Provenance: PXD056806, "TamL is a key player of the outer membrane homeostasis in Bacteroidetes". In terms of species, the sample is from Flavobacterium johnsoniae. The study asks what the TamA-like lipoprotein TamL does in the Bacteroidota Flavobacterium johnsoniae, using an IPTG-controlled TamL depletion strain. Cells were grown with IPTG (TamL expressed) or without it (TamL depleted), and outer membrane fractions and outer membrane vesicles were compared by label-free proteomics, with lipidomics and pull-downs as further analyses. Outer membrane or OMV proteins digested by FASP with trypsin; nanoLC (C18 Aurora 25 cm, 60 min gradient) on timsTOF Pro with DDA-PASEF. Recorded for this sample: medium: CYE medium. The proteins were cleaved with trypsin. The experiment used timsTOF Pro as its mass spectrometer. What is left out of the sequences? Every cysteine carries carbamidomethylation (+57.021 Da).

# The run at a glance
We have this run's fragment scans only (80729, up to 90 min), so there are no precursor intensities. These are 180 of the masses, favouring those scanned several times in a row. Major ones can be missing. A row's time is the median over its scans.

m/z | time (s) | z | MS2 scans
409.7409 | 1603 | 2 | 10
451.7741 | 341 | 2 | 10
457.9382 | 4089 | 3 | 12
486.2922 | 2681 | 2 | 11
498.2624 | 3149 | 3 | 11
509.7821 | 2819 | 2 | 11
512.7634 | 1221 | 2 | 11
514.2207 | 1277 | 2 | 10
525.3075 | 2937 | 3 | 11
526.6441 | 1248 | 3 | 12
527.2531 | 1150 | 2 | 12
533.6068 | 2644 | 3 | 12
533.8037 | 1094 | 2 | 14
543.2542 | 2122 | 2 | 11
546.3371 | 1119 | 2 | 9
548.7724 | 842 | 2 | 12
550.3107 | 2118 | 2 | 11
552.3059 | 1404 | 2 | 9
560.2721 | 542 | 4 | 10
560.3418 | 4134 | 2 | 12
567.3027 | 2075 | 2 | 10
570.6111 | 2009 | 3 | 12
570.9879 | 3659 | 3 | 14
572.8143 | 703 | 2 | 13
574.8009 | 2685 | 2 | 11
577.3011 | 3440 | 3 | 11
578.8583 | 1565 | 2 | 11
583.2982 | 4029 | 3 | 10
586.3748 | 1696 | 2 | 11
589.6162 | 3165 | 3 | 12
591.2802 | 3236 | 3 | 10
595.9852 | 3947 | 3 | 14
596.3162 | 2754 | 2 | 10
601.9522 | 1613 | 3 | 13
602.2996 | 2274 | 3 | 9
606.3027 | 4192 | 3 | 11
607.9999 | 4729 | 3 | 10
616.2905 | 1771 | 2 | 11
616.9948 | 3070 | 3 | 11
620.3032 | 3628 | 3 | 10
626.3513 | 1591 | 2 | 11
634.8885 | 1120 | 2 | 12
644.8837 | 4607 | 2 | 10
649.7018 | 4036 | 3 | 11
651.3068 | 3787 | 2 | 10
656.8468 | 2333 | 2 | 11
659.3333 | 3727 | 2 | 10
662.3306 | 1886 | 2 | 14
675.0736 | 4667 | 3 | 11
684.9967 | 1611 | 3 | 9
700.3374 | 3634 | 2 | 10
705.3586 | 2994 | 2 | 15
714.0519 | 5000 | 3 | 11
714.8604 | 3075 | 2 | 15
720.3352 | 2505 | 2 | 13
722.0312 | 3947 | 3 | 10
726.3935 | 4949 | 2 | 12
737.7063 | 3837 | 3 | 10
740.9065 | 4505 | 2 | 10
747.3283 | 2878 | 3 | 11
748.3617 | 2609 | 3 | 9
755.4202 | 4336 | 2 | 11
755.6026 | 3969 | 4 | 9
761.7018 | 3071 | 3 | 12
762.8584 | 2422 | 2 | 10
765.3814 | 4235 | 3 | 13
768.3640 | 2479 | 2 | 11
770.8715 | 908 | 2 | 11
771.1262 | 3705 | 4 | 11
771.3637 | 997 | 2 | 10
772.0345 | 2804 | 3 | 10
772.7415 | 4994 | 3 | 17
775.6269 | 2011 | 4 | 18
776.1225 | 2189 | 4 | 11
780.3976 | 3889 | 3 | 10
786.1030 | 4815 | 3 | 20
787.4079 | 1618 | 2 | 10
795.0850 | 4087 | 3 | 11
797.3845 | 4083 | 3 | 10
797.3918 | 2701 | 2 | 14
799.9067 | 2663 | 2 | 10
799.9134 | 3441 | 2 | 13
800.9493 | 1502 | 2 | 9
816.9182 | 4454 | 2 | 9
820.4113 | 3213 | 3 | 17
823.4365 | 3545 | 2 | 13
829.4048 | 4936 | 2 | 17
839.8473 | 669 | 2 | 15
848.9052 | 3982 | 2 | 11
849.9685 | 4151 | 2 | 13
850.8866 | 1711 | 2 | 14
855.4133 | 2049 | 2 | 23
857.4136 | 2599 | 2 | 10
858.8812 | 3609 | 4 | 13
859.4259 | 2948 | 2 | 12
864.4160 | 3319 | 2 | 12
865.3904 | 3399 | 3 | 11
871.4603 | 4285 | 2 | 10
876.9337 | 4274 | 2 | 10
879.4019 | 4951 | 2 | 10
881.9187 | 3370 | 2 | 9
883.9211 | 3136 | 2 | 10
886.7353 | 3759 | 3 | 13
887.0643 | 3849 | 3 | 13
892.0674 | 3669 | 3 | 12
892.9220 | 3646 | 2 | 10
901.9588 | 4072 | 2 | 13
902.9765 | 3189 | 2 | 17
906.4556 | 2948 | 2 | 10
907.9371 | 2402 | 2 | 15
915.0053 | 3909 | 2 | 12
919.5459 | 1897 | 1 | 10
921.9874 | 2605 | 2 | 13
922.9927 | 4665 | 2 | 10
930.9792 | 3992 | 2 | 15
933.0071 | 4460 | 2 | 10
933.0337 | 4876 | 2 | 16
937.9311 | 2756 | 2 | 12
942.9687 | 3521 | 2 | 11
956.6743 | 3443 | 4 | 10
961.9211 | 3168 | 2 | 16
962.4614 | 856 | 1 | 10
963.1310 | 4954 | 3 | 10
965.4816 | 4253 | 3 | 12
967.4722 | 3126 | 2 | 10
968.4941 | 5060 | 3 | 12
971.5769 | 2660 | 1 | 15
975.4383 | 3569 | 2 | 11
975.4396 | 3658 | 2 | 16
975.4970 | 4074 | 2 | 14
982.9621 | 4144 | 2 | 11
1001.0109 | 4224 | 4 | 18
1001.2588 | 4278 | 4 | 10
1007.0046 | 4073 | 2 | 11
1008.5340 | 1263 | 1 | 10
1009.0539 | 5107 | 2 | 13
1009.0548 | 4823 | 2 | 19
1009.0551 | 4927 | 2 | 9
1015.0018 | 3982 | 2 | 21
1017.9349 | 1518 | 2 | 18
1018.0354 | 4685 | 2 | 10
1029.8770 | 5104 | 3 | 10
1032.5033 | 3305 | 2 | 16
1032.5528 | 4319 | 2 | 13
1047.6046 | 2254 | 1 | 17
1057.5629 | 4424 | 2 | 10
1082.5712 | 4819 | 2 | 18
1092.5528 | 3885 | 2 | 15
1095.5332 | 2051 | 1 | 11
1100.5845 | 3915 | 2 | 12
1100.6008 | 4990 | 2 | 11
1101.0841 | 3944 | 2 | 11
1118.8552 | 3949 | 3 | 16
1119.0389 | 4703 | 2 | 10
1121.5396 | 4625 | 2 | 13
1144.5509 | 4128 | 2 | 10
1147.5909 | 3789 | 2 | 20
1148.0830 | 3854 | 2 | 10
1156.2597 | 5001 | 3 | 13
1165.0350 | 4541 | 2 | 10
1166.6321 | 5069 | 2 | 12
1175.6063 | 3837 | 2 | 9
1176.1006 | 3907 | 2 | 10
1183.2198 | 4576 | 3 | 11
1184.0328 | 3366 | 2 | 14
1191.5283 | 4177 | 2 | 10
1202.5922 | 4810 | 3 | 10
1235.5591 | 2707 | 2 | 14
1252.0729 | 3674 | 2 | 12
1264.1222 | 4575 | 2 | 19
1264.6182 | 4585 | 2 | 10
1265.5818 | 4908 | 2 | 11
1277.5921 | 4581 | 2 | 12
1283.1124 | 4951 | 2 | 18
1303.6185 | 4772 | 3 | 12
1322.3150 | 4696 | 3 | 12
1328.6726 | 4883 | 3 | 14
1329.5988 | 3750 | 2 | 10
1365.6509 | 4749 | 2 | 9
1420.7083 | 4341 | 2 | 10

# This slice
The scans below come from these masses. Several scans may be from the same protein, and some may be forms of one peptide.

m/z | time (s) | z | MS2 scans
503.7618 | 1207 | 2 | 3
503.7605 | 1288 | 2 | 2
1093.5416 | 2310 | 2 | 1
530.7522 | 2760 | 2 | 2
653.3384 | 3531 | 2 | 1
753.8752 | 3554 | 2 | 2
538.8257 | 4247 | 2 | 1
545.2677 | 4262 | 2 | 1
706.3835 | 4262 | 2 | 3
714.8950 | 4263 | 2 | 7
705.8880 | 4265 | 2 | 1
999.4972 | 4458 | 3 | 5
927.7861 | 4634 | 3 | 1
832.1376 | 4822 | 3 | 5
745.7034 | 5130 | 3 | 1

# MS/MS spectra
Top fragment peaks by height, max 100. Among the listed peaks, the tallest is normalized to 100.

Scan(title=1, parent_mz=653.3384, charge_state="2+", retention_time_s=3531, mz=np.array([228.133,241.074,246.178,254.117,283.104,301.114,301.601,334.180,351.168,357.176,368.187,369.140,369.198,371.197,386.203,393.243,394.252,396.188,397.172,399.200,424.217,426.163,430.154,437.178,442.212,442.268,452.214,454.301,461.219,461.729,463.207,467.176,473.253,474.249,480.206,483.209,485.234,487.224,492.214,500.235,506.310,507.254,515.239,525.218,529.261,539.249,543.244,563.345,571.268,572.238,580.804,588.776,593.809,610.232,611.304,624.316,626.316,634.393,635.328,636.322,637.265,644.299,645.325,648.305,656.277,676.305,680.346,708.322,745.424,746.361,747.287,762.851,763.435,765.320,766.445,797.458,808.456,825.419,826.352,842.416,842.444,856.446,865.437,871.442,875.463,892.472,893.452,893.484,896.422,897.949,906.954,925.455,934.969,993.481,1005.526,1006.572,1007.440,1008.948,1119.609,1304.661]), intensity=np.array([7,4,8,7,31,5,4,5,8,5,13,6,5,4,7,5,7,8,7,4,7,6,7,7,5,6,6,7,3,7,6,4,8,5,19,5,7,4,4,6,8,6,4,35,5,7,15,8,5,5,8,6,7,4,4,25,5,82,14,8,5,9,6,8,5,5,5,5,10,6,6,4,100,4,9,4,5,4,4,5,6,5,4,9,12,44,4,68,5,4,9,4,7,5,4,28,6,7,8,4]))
Ion assignments:
246.18: y2
283.10: b3-H2O
301.11: b3
357.18: NLE internal
393.24: y3
396.19: b4-H2O
397.17: b4-NH3
543.24: b5
563.35: y5
634.39: y6
745.42: y7-H2O
763.44: y7
875.46: y8-NH3
892.47: y8
1119.61: y10
Possible sequences:
* EGNLEEAGLFVK: 99%
From: Large ribosomal subunit protein uL22 (rplV, A5FMZ5)

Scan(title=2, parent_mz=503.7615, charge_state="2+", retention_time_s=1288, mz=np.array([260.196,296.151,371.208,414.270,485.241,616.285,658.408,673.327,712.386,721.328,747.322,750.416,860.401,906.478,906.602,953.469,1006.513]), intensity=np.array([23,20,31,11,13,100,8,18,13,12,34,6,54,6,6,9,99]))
Ion assignments:
260.20: y2
371.21: b3
485.24: b5
616.29: b6
747.32: b7
860.40: b8
1006.51: prec
Possible sequences:
* RVDGGMMLK: 99%
From: Large ribosomal subunit protein uL22 (rplV, A5FMZ5)

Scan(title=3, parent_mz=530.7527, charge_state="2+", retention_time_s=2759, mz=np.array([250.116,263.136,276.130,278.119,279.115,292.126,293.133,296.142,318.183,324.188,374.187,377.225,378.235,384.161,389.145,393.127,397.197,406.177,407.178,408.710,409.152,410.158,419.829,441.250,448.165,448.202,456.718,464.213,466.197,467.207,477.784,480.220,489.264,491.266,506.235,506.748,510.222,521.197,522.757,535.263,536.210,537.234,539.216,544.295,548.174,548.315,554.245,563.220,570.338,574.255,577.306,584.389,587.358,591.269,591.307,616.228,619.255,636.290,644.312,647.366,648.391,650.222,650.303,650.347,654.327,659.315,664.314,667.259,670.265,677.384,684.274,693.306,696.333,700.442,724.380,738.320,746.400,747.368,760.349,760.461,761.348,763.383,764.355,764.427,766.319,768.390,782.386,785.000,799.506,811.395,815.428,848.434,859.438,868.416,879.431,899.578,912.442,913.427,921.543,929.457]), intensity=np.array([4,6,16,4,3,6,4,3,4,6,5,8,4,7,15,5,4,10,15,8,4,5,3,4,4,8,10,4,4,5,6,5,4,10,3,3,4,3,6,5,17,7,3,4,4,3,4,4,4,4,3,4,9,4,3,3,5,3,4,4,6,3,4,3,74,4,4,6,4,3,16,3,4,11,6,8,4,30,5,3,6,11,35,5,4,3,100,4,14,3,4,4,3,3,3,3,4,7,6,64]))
Ion assignments:
279.12: b2
377.23: y3
407.18: b3
409.15: YNM internal
456.72: y7-NH3++
491.27: y4
654.33: y5
667.26: b5-NH3
684.27: b5
782.39: y6
912.44: y7-NH3
929.46: y7
Possible sequences:
* MFQYNMVK: 99%
From: Phosphate acetyltransferase (SAMN05444388_10446, A0A1M5M4L0)

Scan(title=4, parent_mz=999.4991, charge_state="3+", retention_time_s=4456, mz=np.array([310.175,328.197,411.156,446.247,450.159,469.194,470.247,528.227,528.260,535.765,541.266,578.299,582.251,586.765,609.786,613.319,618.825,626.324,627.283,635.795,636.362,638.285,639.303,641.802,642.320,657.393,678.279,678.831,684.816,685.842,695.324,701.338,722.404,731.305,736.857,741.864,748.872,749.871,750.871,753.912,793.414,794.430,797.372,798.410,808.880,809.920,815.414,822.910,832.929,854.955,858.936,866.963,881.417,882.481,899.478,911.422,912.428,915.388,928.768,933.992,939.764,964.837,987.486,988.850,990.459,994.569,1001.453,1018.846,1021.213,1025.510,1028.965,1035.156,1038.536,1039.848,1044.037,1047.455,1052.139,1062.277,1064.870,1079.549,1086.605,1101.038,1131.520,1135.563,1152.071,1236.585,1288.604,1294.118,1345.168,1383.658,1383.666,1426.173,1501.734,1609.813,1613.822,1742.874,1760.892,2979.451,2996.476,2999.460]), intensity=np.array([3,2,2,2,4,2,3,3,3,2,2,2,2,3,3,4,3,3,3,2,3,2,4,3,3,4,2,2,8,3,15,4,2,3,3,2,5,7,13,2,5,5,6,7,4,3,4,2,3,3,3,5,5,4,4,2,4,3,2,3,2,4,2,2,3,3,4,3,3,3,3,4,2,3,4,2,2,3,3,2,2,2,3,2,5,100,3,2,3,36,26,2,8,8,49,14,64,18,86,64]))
Ion assignments:
310.18: y2
528.23: PDSEV internal
609.79: y11-H2O++
635.80: b13-H2O++
639.30: y5
741.86: b15-H2O++
748.87: y13++
750.87: b15++
797.37: y7
798.41: b16-H2O++
854.96: y15++
911.42: y8
933.99: y17++
1236.59: y11
1288.60: b13
1383.66: y12
1609.81: y14
1613.82: b16
1742.87: b17-H2O
1760.89: b17
2996.48: prec
Possible sequences:
* SKMPDSEVAGQASVLIFPDLNTGNNTYK: 90%
From: Phosphate acetyltransferase (SAMN05444388_10446, A0A1M5M4L0)

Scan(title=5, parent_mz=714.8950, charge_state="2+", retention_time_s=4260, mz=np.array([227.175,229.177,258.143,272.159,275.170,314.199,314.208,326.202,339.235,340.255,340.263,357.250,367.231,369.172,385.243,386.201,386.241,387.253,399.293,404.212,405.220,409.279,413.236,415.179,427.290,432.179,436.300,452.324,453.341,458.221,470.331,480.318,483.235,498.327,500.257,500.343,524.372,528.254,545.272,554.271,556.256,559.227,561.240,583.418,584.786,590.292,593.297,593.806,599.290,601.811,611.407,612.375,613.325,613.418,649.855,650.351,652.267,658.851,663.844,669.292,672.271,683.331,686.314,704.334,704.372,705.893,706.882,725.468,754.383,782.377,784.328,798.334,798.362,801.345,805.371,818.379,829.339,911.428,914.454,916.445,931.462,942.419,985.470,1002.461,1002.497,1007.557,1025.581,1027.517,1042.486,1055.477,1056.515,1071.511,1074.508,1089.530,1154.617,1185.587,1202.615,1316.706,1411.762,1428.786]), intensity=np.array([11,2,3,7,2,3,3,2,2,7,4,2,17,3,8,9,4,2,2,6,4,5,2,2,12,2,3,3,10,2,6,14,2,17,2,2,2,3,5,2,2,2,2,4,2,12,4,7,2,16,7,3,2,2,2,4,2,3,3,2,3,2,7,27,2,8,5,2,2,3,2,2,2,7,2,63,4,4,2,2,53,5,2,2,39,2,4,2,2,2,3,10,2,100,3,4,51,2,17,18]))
Ion assignments:
227.18: b2
258.14: y2-NH3
272.16: LSA internal
275.17: y2
314.21: LLS internal
340.26: b3
385.24: LLSA internal
386.20: y3-H2O
399.29: a4
404.21: y3
409.28: b4-H2O
427.29: b4
470.33: a5
480.32: b5-H2O
498.33: b5
528.25: INNW internal
545.27: y9++
583.42: a6
590.29: y4
593.30: y10-NH3++
601.81: y10++
611.41: b6
704.33: y5
705.89: prec-H2O++
801.35: y6-NH3
818.38: y6
931.46: y7
985.47: y8-NH3
1002.50: y8
1007.56: b9-H2O
1025.58: b9
1071.51: y9-H2O
1089.53: y9
1154.62: b10
1185.59: y10-NH3
1202.62: y10
1428.79: prec
Possible sequences:
* LLLSAINNWEQK: 99%
From: Large ribosomal subunit protein uL22 (rplV, A5FMZ5)

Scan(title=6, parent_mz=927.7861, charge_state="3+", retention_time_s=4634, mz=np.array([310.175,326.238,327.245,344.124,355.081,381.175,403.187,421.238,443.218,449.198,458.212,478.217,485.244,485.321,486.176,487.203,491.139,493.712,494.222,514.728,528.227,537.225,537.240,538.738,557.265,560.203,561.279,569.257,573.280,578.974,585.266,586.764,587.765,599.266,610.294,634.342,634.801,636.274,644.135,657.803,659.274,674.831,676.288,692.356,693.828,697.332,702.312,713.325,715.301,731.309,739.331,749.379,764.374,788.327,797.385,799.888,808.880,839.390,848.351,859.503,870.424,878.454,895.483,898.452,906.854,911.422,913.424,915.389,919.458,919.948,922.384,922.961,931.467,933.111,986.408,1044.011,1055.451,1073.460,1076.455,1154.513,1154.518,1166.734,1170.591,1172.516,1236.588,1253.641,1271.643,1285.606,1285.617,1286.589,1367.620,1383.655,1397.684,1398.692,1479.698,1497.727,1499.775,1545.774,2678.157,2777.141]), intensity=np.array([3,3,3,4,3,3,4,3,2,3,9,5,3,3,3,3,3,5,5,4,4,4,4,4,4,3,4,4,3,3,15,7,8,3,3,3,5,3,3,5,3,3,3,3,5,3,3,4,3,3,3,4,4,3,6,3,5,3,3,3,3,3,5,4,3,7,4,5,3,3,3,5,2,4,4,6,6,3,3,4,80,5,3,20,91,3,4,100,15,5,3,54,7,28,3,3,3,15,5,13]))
Against scan 4, the neutral mass is about 215.14 Da lighter. Shared peaks include that scan's y2, y7, y8, y11 and y12. Shifted by that mass: that scan's b13 to 1073.46 (b11 here), b16 to 1398.69 (b14 here), b17 to 1545.77 (b15 here).
Ion assignments:
310.18: y2
344.12: b3
528.23: PDSEV internal
560.20: b5
599.27: PDSEVA internal
610.29: y11-NH3++
659.27: b6
797.39: y7
898.45: y16++
911.42: y8
915.39: b9
986.41: b10
1055.45: b11-H2O
1073.46: b11
1154.51: b12-H2O
1172.52: b12
1236.59: y11
1285.61: b13
1383.66: y12
1398.69: b14
1479.70: y13-NH3
1545.77: b15
Possible sequences:
* MPDSEVAGQASVLIFPDLNTGNNTYK: 98%
From: Phosphate acetyltransferase (SAMN05444388_10446, A0A1M5M4L0)

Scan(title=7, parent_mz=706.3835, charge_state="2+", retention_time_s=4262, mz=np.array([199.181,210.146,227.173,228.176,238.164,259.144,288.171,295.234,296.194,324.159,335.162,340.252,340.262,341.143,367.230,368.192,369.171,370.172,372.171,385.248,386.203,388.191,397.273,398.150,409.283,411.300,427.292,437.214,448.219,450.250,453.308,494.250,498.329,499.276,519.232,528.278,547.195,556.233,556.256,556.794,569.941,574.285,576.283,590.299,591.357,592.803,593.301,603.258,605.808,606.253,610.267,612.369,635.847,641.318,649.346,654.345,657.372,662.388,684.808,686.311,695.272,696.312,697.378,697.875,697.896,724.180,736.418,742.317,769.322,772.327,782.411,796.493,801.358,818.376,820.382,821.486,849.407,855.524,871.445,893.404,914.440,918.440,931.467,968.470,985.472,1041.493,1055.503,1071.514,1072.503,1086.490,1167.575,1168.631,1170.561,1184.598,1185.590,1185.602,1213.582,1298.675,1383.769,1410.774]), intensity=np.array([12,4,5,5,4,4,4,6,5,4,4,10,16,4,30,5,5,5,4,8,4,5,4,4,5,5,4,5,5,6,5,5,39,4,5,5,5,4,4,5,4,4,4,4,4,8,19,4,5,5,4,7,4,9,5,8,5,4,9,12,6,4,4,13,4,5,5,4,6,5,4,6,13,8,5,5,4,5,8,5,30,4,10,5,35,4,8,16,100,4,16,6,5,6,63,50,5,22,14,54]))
Ion assignments:
199.18: a2
227.17: b2
340.26: b3
386.20: y3-H2O
409.28: b4-H2O
427.29: b4
498.33: b5
590.30: y4
593.30: y10++
641.32: y11-NH3++
697.38: prec-H2O++
697.88: prec-NH3++
801.36: y6
914.44: y7
985.47: y8
1072.50: y9
1167.58: y10-H2O
1185.59: y10
1298.68: y11
Possible sequences:
* LLLSAIN(-17.03)NWEQK: 35%
* LLLSAINN(-17.03)WEQK: 35%
* none of these: 30%
Localization is not certain.
From: Large ribosomal subunit protein uL22 (rplV, A5FMZ5), if the peptide is right

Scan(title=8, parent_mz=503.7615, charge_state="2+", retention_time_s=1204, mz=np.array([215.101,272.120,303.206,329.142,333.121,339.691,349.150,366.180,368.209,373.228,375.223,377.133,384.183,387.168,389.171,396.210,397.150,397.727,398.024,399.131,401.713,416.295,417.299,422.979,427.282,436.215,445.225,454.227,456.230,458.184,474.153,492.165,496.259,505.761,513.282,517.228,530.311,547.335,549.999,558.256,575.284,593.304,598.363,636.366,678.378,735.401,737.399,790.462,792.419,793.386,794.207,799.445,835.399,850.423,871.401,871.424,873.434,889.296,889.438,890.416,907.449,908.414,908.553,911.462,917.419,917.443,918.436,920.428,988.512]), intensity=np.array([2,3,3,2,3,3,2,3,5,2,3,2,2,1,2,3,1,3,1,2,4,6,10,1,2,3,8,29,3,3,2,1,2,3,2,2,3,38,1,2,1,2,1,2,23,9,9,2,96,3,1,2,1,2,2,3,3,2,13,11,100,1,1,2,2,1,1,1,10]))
Ion assignments:
215.10: b2
272.12: b3
329.14: b4
339.69: y5++
368.21: y6++
416.30: y3
445.23: y8-H2O++
454.23: y8++
530.31: y4-NH3
547.34: y4
678.38: y5
735.40: y6
792.42: y7
889.44: y8-H2O
890.42: y8-NH3
907.45: y8
Possible sequences:
* VDGGMMLKR: 99%
From: Large ribosomal subunit protein uL22 (rplV, A5FMZ5)

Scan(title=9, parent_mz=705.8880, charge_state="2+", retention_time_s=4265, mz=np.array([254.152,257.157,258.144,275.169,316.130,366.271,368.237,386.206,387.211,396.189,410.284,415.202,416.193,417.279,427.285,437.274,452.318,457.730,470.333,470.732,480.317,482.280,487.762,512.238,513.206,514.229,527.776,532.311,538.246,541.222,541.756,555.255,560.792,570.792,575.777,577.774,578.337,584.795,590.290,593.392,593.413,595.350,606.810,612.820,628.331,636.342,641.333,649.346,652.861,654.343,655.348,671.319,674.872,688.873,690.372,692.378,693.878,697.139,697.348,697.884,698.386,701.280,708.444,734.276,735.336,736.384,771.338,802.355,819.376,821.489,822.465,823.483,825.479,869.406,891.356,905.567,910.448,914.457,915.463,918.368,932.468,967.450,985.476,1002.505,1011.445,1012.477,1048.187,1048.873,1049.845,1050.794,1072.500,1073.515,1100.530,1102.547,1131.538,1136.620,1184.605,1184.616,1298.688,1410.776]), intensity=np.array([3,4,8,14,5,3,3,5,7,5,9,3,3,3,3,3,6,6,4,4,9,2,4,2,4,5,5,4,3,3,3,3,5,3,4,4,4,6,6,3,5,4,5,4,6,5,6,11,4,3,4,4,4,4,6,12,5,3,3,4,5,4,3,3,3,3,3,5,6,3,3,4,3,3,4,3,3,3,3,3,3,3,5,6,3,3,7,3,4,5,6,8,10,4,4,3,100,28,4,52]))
Relative to scan 5, this peptide measures about 18.01 Da lighter. Shared peaks include scan 5's y2, y4 and y8. Shifted by that mass: that scan's b5 to 480.32, b6 to 593.39, b10 to 1136.62, y10 to 1184.61.
Ion assignments:
254.15: LS(-18.01)A internal
258.14: y2-NH3
275.17: y2
386.21: y3-H2O
457.73: y7-NH3++
480.32: b5
590.29: y4
593.39: b6
649.35: y11++
821.49: b8
985.48: y8-NH3
1002.51: y8
1136.62: b10
1184.61: y10
1410.78: prec
Possible sequences:
* LLLS(-18.01)AINNWEQK: 80%
* none of these: 20%
From: Large ribosomal subunit protein uL22 (rplV, A5FMZ5), if the peptide is right

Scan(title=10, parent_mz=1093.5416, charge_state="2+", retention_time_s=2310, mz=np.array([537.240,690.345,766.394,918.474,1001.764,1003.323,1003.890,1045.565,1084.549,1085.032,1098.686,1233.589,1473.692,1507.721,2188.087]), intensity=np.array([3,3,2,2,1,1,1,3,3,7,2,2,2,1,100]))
Ion assignments:
766.39: b7
1045.57: y9
1084.55: prec-H2O++
1085.03: prec-NH3++
1507.72: y15
Possible sequences:
* IAMLSYSSGSSGKGDEVDKVR: 60%
* none of these: 40%
From: Phosphate acetyltransferase (SAMN05444388_10446, A0A1M5M4L0), if the peptide is right

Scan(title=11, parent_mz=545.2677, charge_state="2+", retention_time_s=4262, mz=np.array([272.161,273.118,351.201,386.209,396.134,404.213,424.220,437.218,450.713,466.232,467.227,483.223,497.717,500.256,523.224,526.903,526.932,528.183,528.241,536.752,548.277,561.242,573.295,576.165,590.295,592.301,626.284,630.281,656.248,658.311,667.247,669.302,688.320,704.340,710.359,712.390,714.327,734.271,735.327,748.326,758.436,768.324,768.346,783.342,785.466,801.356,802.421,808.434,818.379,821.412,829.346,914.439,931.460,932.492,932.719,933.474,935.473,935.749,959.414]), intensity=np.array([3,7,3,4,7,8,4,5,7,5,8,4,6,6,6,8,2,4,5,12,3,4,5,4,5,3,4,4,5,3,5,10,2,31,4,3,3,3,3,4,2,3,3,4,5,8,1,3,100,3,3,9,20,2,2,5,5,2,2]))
Against scan 5, this peptide measures about 339.25 Da lighter. The peaks in common include scan 5's y3, y4, y5, y6 and y7.
Ion assignments:
272.16: b3
386.21: b4
404.21: y3
466.23: y7++
483.22: b5-NH3
536.75: prec-NH3++
590.30: y4
669.30: b6-NH3
704.34: y5
801.36: y6-NH3
818.38: y6
914.44: y7-NH3
931.46: y7
Possible sequences:
* SAINNWEQK: 99%
From: Large ribosomal subunit protein uL22 (rplV, A5FMZ5)

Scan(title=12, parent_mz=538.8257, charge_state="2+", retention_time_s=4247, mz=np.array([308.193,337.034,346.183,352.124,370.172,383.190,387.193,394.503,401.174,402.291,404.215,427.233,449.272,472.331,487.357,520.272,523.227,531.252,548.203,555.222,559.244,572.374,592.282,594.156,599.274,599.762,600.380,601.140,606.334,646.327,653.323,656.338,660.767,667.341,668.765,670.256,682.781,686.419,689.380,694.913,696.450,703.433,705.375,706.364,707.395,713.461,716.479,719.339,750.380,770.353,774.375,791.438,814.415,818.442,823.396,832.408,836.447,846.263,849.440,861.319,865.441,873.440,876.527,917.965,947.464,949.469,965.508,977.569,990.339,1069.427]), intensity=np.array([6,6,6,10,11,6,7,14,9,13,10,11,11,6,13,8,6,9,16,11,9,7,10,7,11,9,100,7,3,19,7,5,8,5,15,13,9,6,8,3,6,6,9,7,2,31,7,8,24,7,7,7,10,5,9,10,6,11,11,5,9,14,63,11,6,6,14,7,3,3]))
Ion assignments:
346.18: b3-H2O
472.33: y4
600.38: y5
696.45: y6-NH3
713.46: y6
876.53: y7
977.57: y8
Possible sequences:
* VTYIQALLR: 99%
From: Hydroxymethylglutaryl-CoA lyase (SAMN05444388_10648, A0A1M5PU29)

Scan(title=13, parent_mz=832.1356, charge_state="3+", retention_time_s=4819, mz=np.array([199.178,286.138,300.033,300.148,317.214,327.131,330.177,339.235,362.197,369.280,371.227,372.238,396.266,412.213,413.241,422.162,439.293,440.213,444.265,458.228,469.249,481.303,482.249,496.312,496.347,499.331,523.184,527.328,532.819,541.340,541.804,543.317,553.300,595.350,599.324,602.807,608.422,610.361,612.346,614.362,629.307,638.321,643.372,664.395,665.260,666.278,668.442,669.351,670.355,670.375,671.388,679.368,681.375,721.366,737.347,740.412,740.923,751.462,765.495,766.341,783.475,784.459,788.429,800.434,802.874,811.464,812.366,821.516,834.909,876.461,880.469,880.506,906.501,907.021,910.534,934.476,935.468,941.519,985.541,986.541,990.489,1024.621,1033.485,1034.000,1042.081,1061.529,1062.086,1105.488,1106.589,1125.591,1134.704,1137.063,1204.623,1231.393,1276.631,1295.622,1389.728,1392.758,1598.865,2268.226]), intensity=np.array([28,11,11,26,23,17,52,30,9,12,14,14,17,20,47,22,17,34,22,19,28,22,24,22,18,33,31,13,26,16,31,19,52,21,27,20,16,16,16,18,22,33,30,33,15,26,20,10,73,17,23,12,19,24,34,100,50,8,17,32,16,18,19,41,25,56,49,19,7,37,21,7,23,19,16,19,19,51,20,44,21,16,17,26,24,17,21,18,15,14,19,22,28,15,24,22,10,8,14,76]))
Ion assignments:
199.18: a2
362.20: y3
413.24: b4
595.35: b6-H2O
602.81: y11++
612.35: y5
629.31: y12-H2O++
638.32: y12++
876.46: y7
941.52: y18++
990.49: y9
1125.59: y22-H2O++
1598.87: y15
2268.23: y22
Possible sequences:
* LIEGLSAIVPIIAVDGGTYHITNK: 90%
From: Phosphate acetyltransferase (SAMN05444388_10446, A0A1M5M4L0)

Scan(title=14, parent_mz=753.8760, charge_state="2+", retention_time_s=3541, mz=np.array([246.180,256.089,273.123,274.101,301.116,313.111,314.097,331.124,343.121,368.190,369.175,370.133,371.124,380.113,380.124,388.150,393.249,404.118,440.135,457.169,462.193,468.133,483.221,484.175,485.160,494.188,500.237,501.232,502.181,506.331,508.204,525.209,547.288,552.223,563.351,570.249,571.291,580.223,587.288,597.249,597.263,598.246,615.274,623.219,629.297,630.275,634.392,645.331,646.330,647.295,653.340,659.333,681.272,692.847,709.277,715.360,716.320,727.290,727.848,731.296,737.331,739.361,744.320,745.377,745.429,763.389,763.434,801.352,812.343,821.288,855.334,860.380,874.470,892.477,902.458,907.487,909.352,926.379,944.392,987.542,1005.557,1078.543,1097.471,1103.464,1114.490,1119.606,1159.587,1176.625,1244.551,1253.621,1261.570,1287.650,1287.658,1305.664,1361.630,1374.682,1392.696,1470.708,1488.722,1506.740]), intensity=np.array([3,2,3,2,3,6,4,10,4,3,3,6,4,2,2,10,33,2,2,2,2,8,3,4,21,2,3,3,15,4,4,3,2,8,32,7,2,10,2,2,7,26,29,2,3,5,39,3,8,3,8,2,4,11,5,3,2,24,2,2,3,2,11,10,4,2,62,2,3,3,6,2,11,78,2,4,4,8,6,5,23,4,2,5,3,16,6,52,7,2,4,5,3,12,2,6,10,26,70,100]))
Against scan 1, this peptide measures about 201.08 Da heavier. Shared peaks include scan 1's y2, y3, y5, y6, y7, y8 and y10. Moved by the same mass: scan 1's b3 to 502.18 (b5 here), b5 to 744.32 (b7 here).
Ion assignments:
246.18: y2
274.10: SEG internal
301.12: EGN internal
313.11: b3-H2O
314.10: b3-NH3
331.12: b3
370.13: b4-H2O
371.12: b4-NH3
388.15: b4
393.25: y3
484.18: b5-H2O
485.16: b5-NH3
502.18: b5
506.33: y4
563.35: y5
597.26: b6-H2O
598.25: b6-NH3
615.27: b6
634.39: y6
653.34: y12++
716.32: a7
727.29: b7-NH3
744.32: b7
745.43: y7-H2O
763.43: y7
855.33: b8-H2O
874.47: y8-H2O
892.48: y8
926.38: b9-H2O
944.39: b9
987.54: y9-H2O
1005.56: y9
1097.47: b11-NH3
1114.49: b11
1119.61: y10
1159.59: y11-NH3
1176.63: y11
1244.55: b12-NH3
1261.57: b12
1287.66: y12-H2O
1305.66: y12
1374.68: y13-H2O
1392.70: y13
1506.74: prec
Possible sequences:
* NSEGNLEEAGLFVK: 99%
From: Large ribosomal subunit protein uL22 (rplV, A5FMZ5)

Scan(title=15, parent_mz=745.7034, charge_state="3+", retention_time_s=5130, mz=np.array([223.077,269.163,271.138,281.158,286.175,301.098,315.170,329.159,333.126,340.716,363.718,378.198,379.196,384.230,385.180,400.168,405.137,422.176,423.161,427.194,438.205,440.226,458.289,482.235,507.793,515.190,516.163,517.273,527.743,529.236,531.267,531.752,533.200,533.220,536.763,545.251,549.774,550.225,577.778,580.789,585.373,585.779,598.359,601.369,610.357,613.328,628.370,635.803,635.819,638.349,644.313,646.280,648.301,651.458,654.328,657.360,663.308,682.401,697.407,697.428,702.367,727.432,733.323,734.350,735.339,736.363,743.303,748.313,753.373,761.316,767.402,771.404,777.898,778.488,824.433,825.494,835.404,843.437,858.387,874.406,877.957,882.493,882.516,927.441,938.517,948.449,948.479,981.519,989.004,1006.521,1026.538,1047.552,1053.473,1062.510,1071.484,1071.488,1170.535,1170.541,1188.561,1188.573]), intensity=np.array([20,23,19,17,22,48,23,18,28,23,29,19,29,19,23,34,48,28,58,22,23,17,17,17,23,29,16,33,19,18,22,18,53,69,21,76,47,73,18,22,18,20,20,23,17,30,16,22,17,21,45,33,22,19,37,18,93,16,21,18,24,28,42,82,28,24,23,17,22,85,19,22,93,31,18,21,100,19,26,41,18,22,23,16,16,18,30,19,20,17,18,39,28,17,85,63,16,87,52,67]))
Ion assignments:
223.08: y2
286.18: ITA internal
301.10: b3-H2O
333.13: y3-H2O
400.17: b4-H2O
405.14: y4-NH3
422.18: y4
515.19: b5-H2O
533.20: b5
550.23: y5
646.28: y6-NH3
663.31: y6
733.32: a7
734.35: y7
743.30: b7-H2O
761.32: b7
771.40: y8-CH4SO
835.40: y8
874.41: b8
948.48: y9
1047.55: y10
1071.48: b10-H2O
1170.54: b11-H2O
1188.56: b11
Possible sequences:
* GCTVDDIINTVVITAIQAQGM(+15.99): 99%
From: Phosphate acetyltransferase (SAMN05444388_10446, A0A1M5M4L0)

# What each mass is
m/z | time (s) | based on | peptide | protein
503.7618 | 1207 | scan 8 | VDGGMMLKR | rplV
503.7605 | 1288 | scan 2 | RVDGGMMLK | rplV
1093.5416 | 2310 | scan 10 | IAMLSYSSGSSGKGDEVDKVR (uncertain) | Phosphate acetyltransferase (A0A1M5M4L0), if the peptide is right
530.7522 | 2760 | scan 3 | MFQYNMVK | Phosphate acetyltransferase (A0A1M5M4L0)
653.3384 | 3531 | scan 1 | EGNLEEAGLFVK | rplV
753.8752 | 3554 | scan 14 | NSEGNLEEAGLFVK | rplV
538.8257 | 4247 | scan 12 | VTYIQALLR | Hydroxymethylglutaryl-CoA lyase (A0A1M5PU29)
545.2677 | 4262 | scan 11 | SAINNWEQK | rplV
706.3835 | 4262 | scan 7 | LLLSAIN(-17.03)NWEQK (only a guess) | rplV, if the peptide is right
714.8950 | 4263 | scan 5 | LLLSAINNWEQK | rplV
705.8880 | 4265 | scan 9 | LLLS(-18.01)AINNWEQK (uncertain) | rplV, if the peptide is right
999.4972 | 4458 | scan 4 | SKMPDSEVAGQASVLIFPDLNTGNNTYK | Phosphate acetyltransferase (A0A1M5M4L0)
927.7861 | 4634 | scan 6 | MPDSEVAGQASVLIFPDLNTGNNTYK | Phosphate acetyltransferase (A0A1M5M4L0)
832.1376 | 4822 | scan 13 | LIEGLSAIVPIIAVDGGTYHITNK | Phosphate acetyltransferase (A0A1M5M4L0)
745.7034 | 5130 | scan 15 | GCTVDDIINTVVITAIQAQGM(+15.99) | Phosphate acetyltransferase (A0A1M5M4L0)

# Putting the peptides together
- Scans 1, 2, 5, 8, 11 and 14: 6 peptides of Large ribosomal subunit protein uL22 (rplV, A5FMZ5). These scans cover residues 67-92 and 95-104 of its 137 residues. Scans 7 and 9 may belong here too.
- Scans 3, 4, 6, 13 and 15: 5 peptides of Phosphate acetyltransferase (SAMN05444388_10446, A0A1M5M4L0). These scans cover residues 301-324, 372-379, 622-649 and 677-697 of its 697 residues. Scan 10 may belong here too.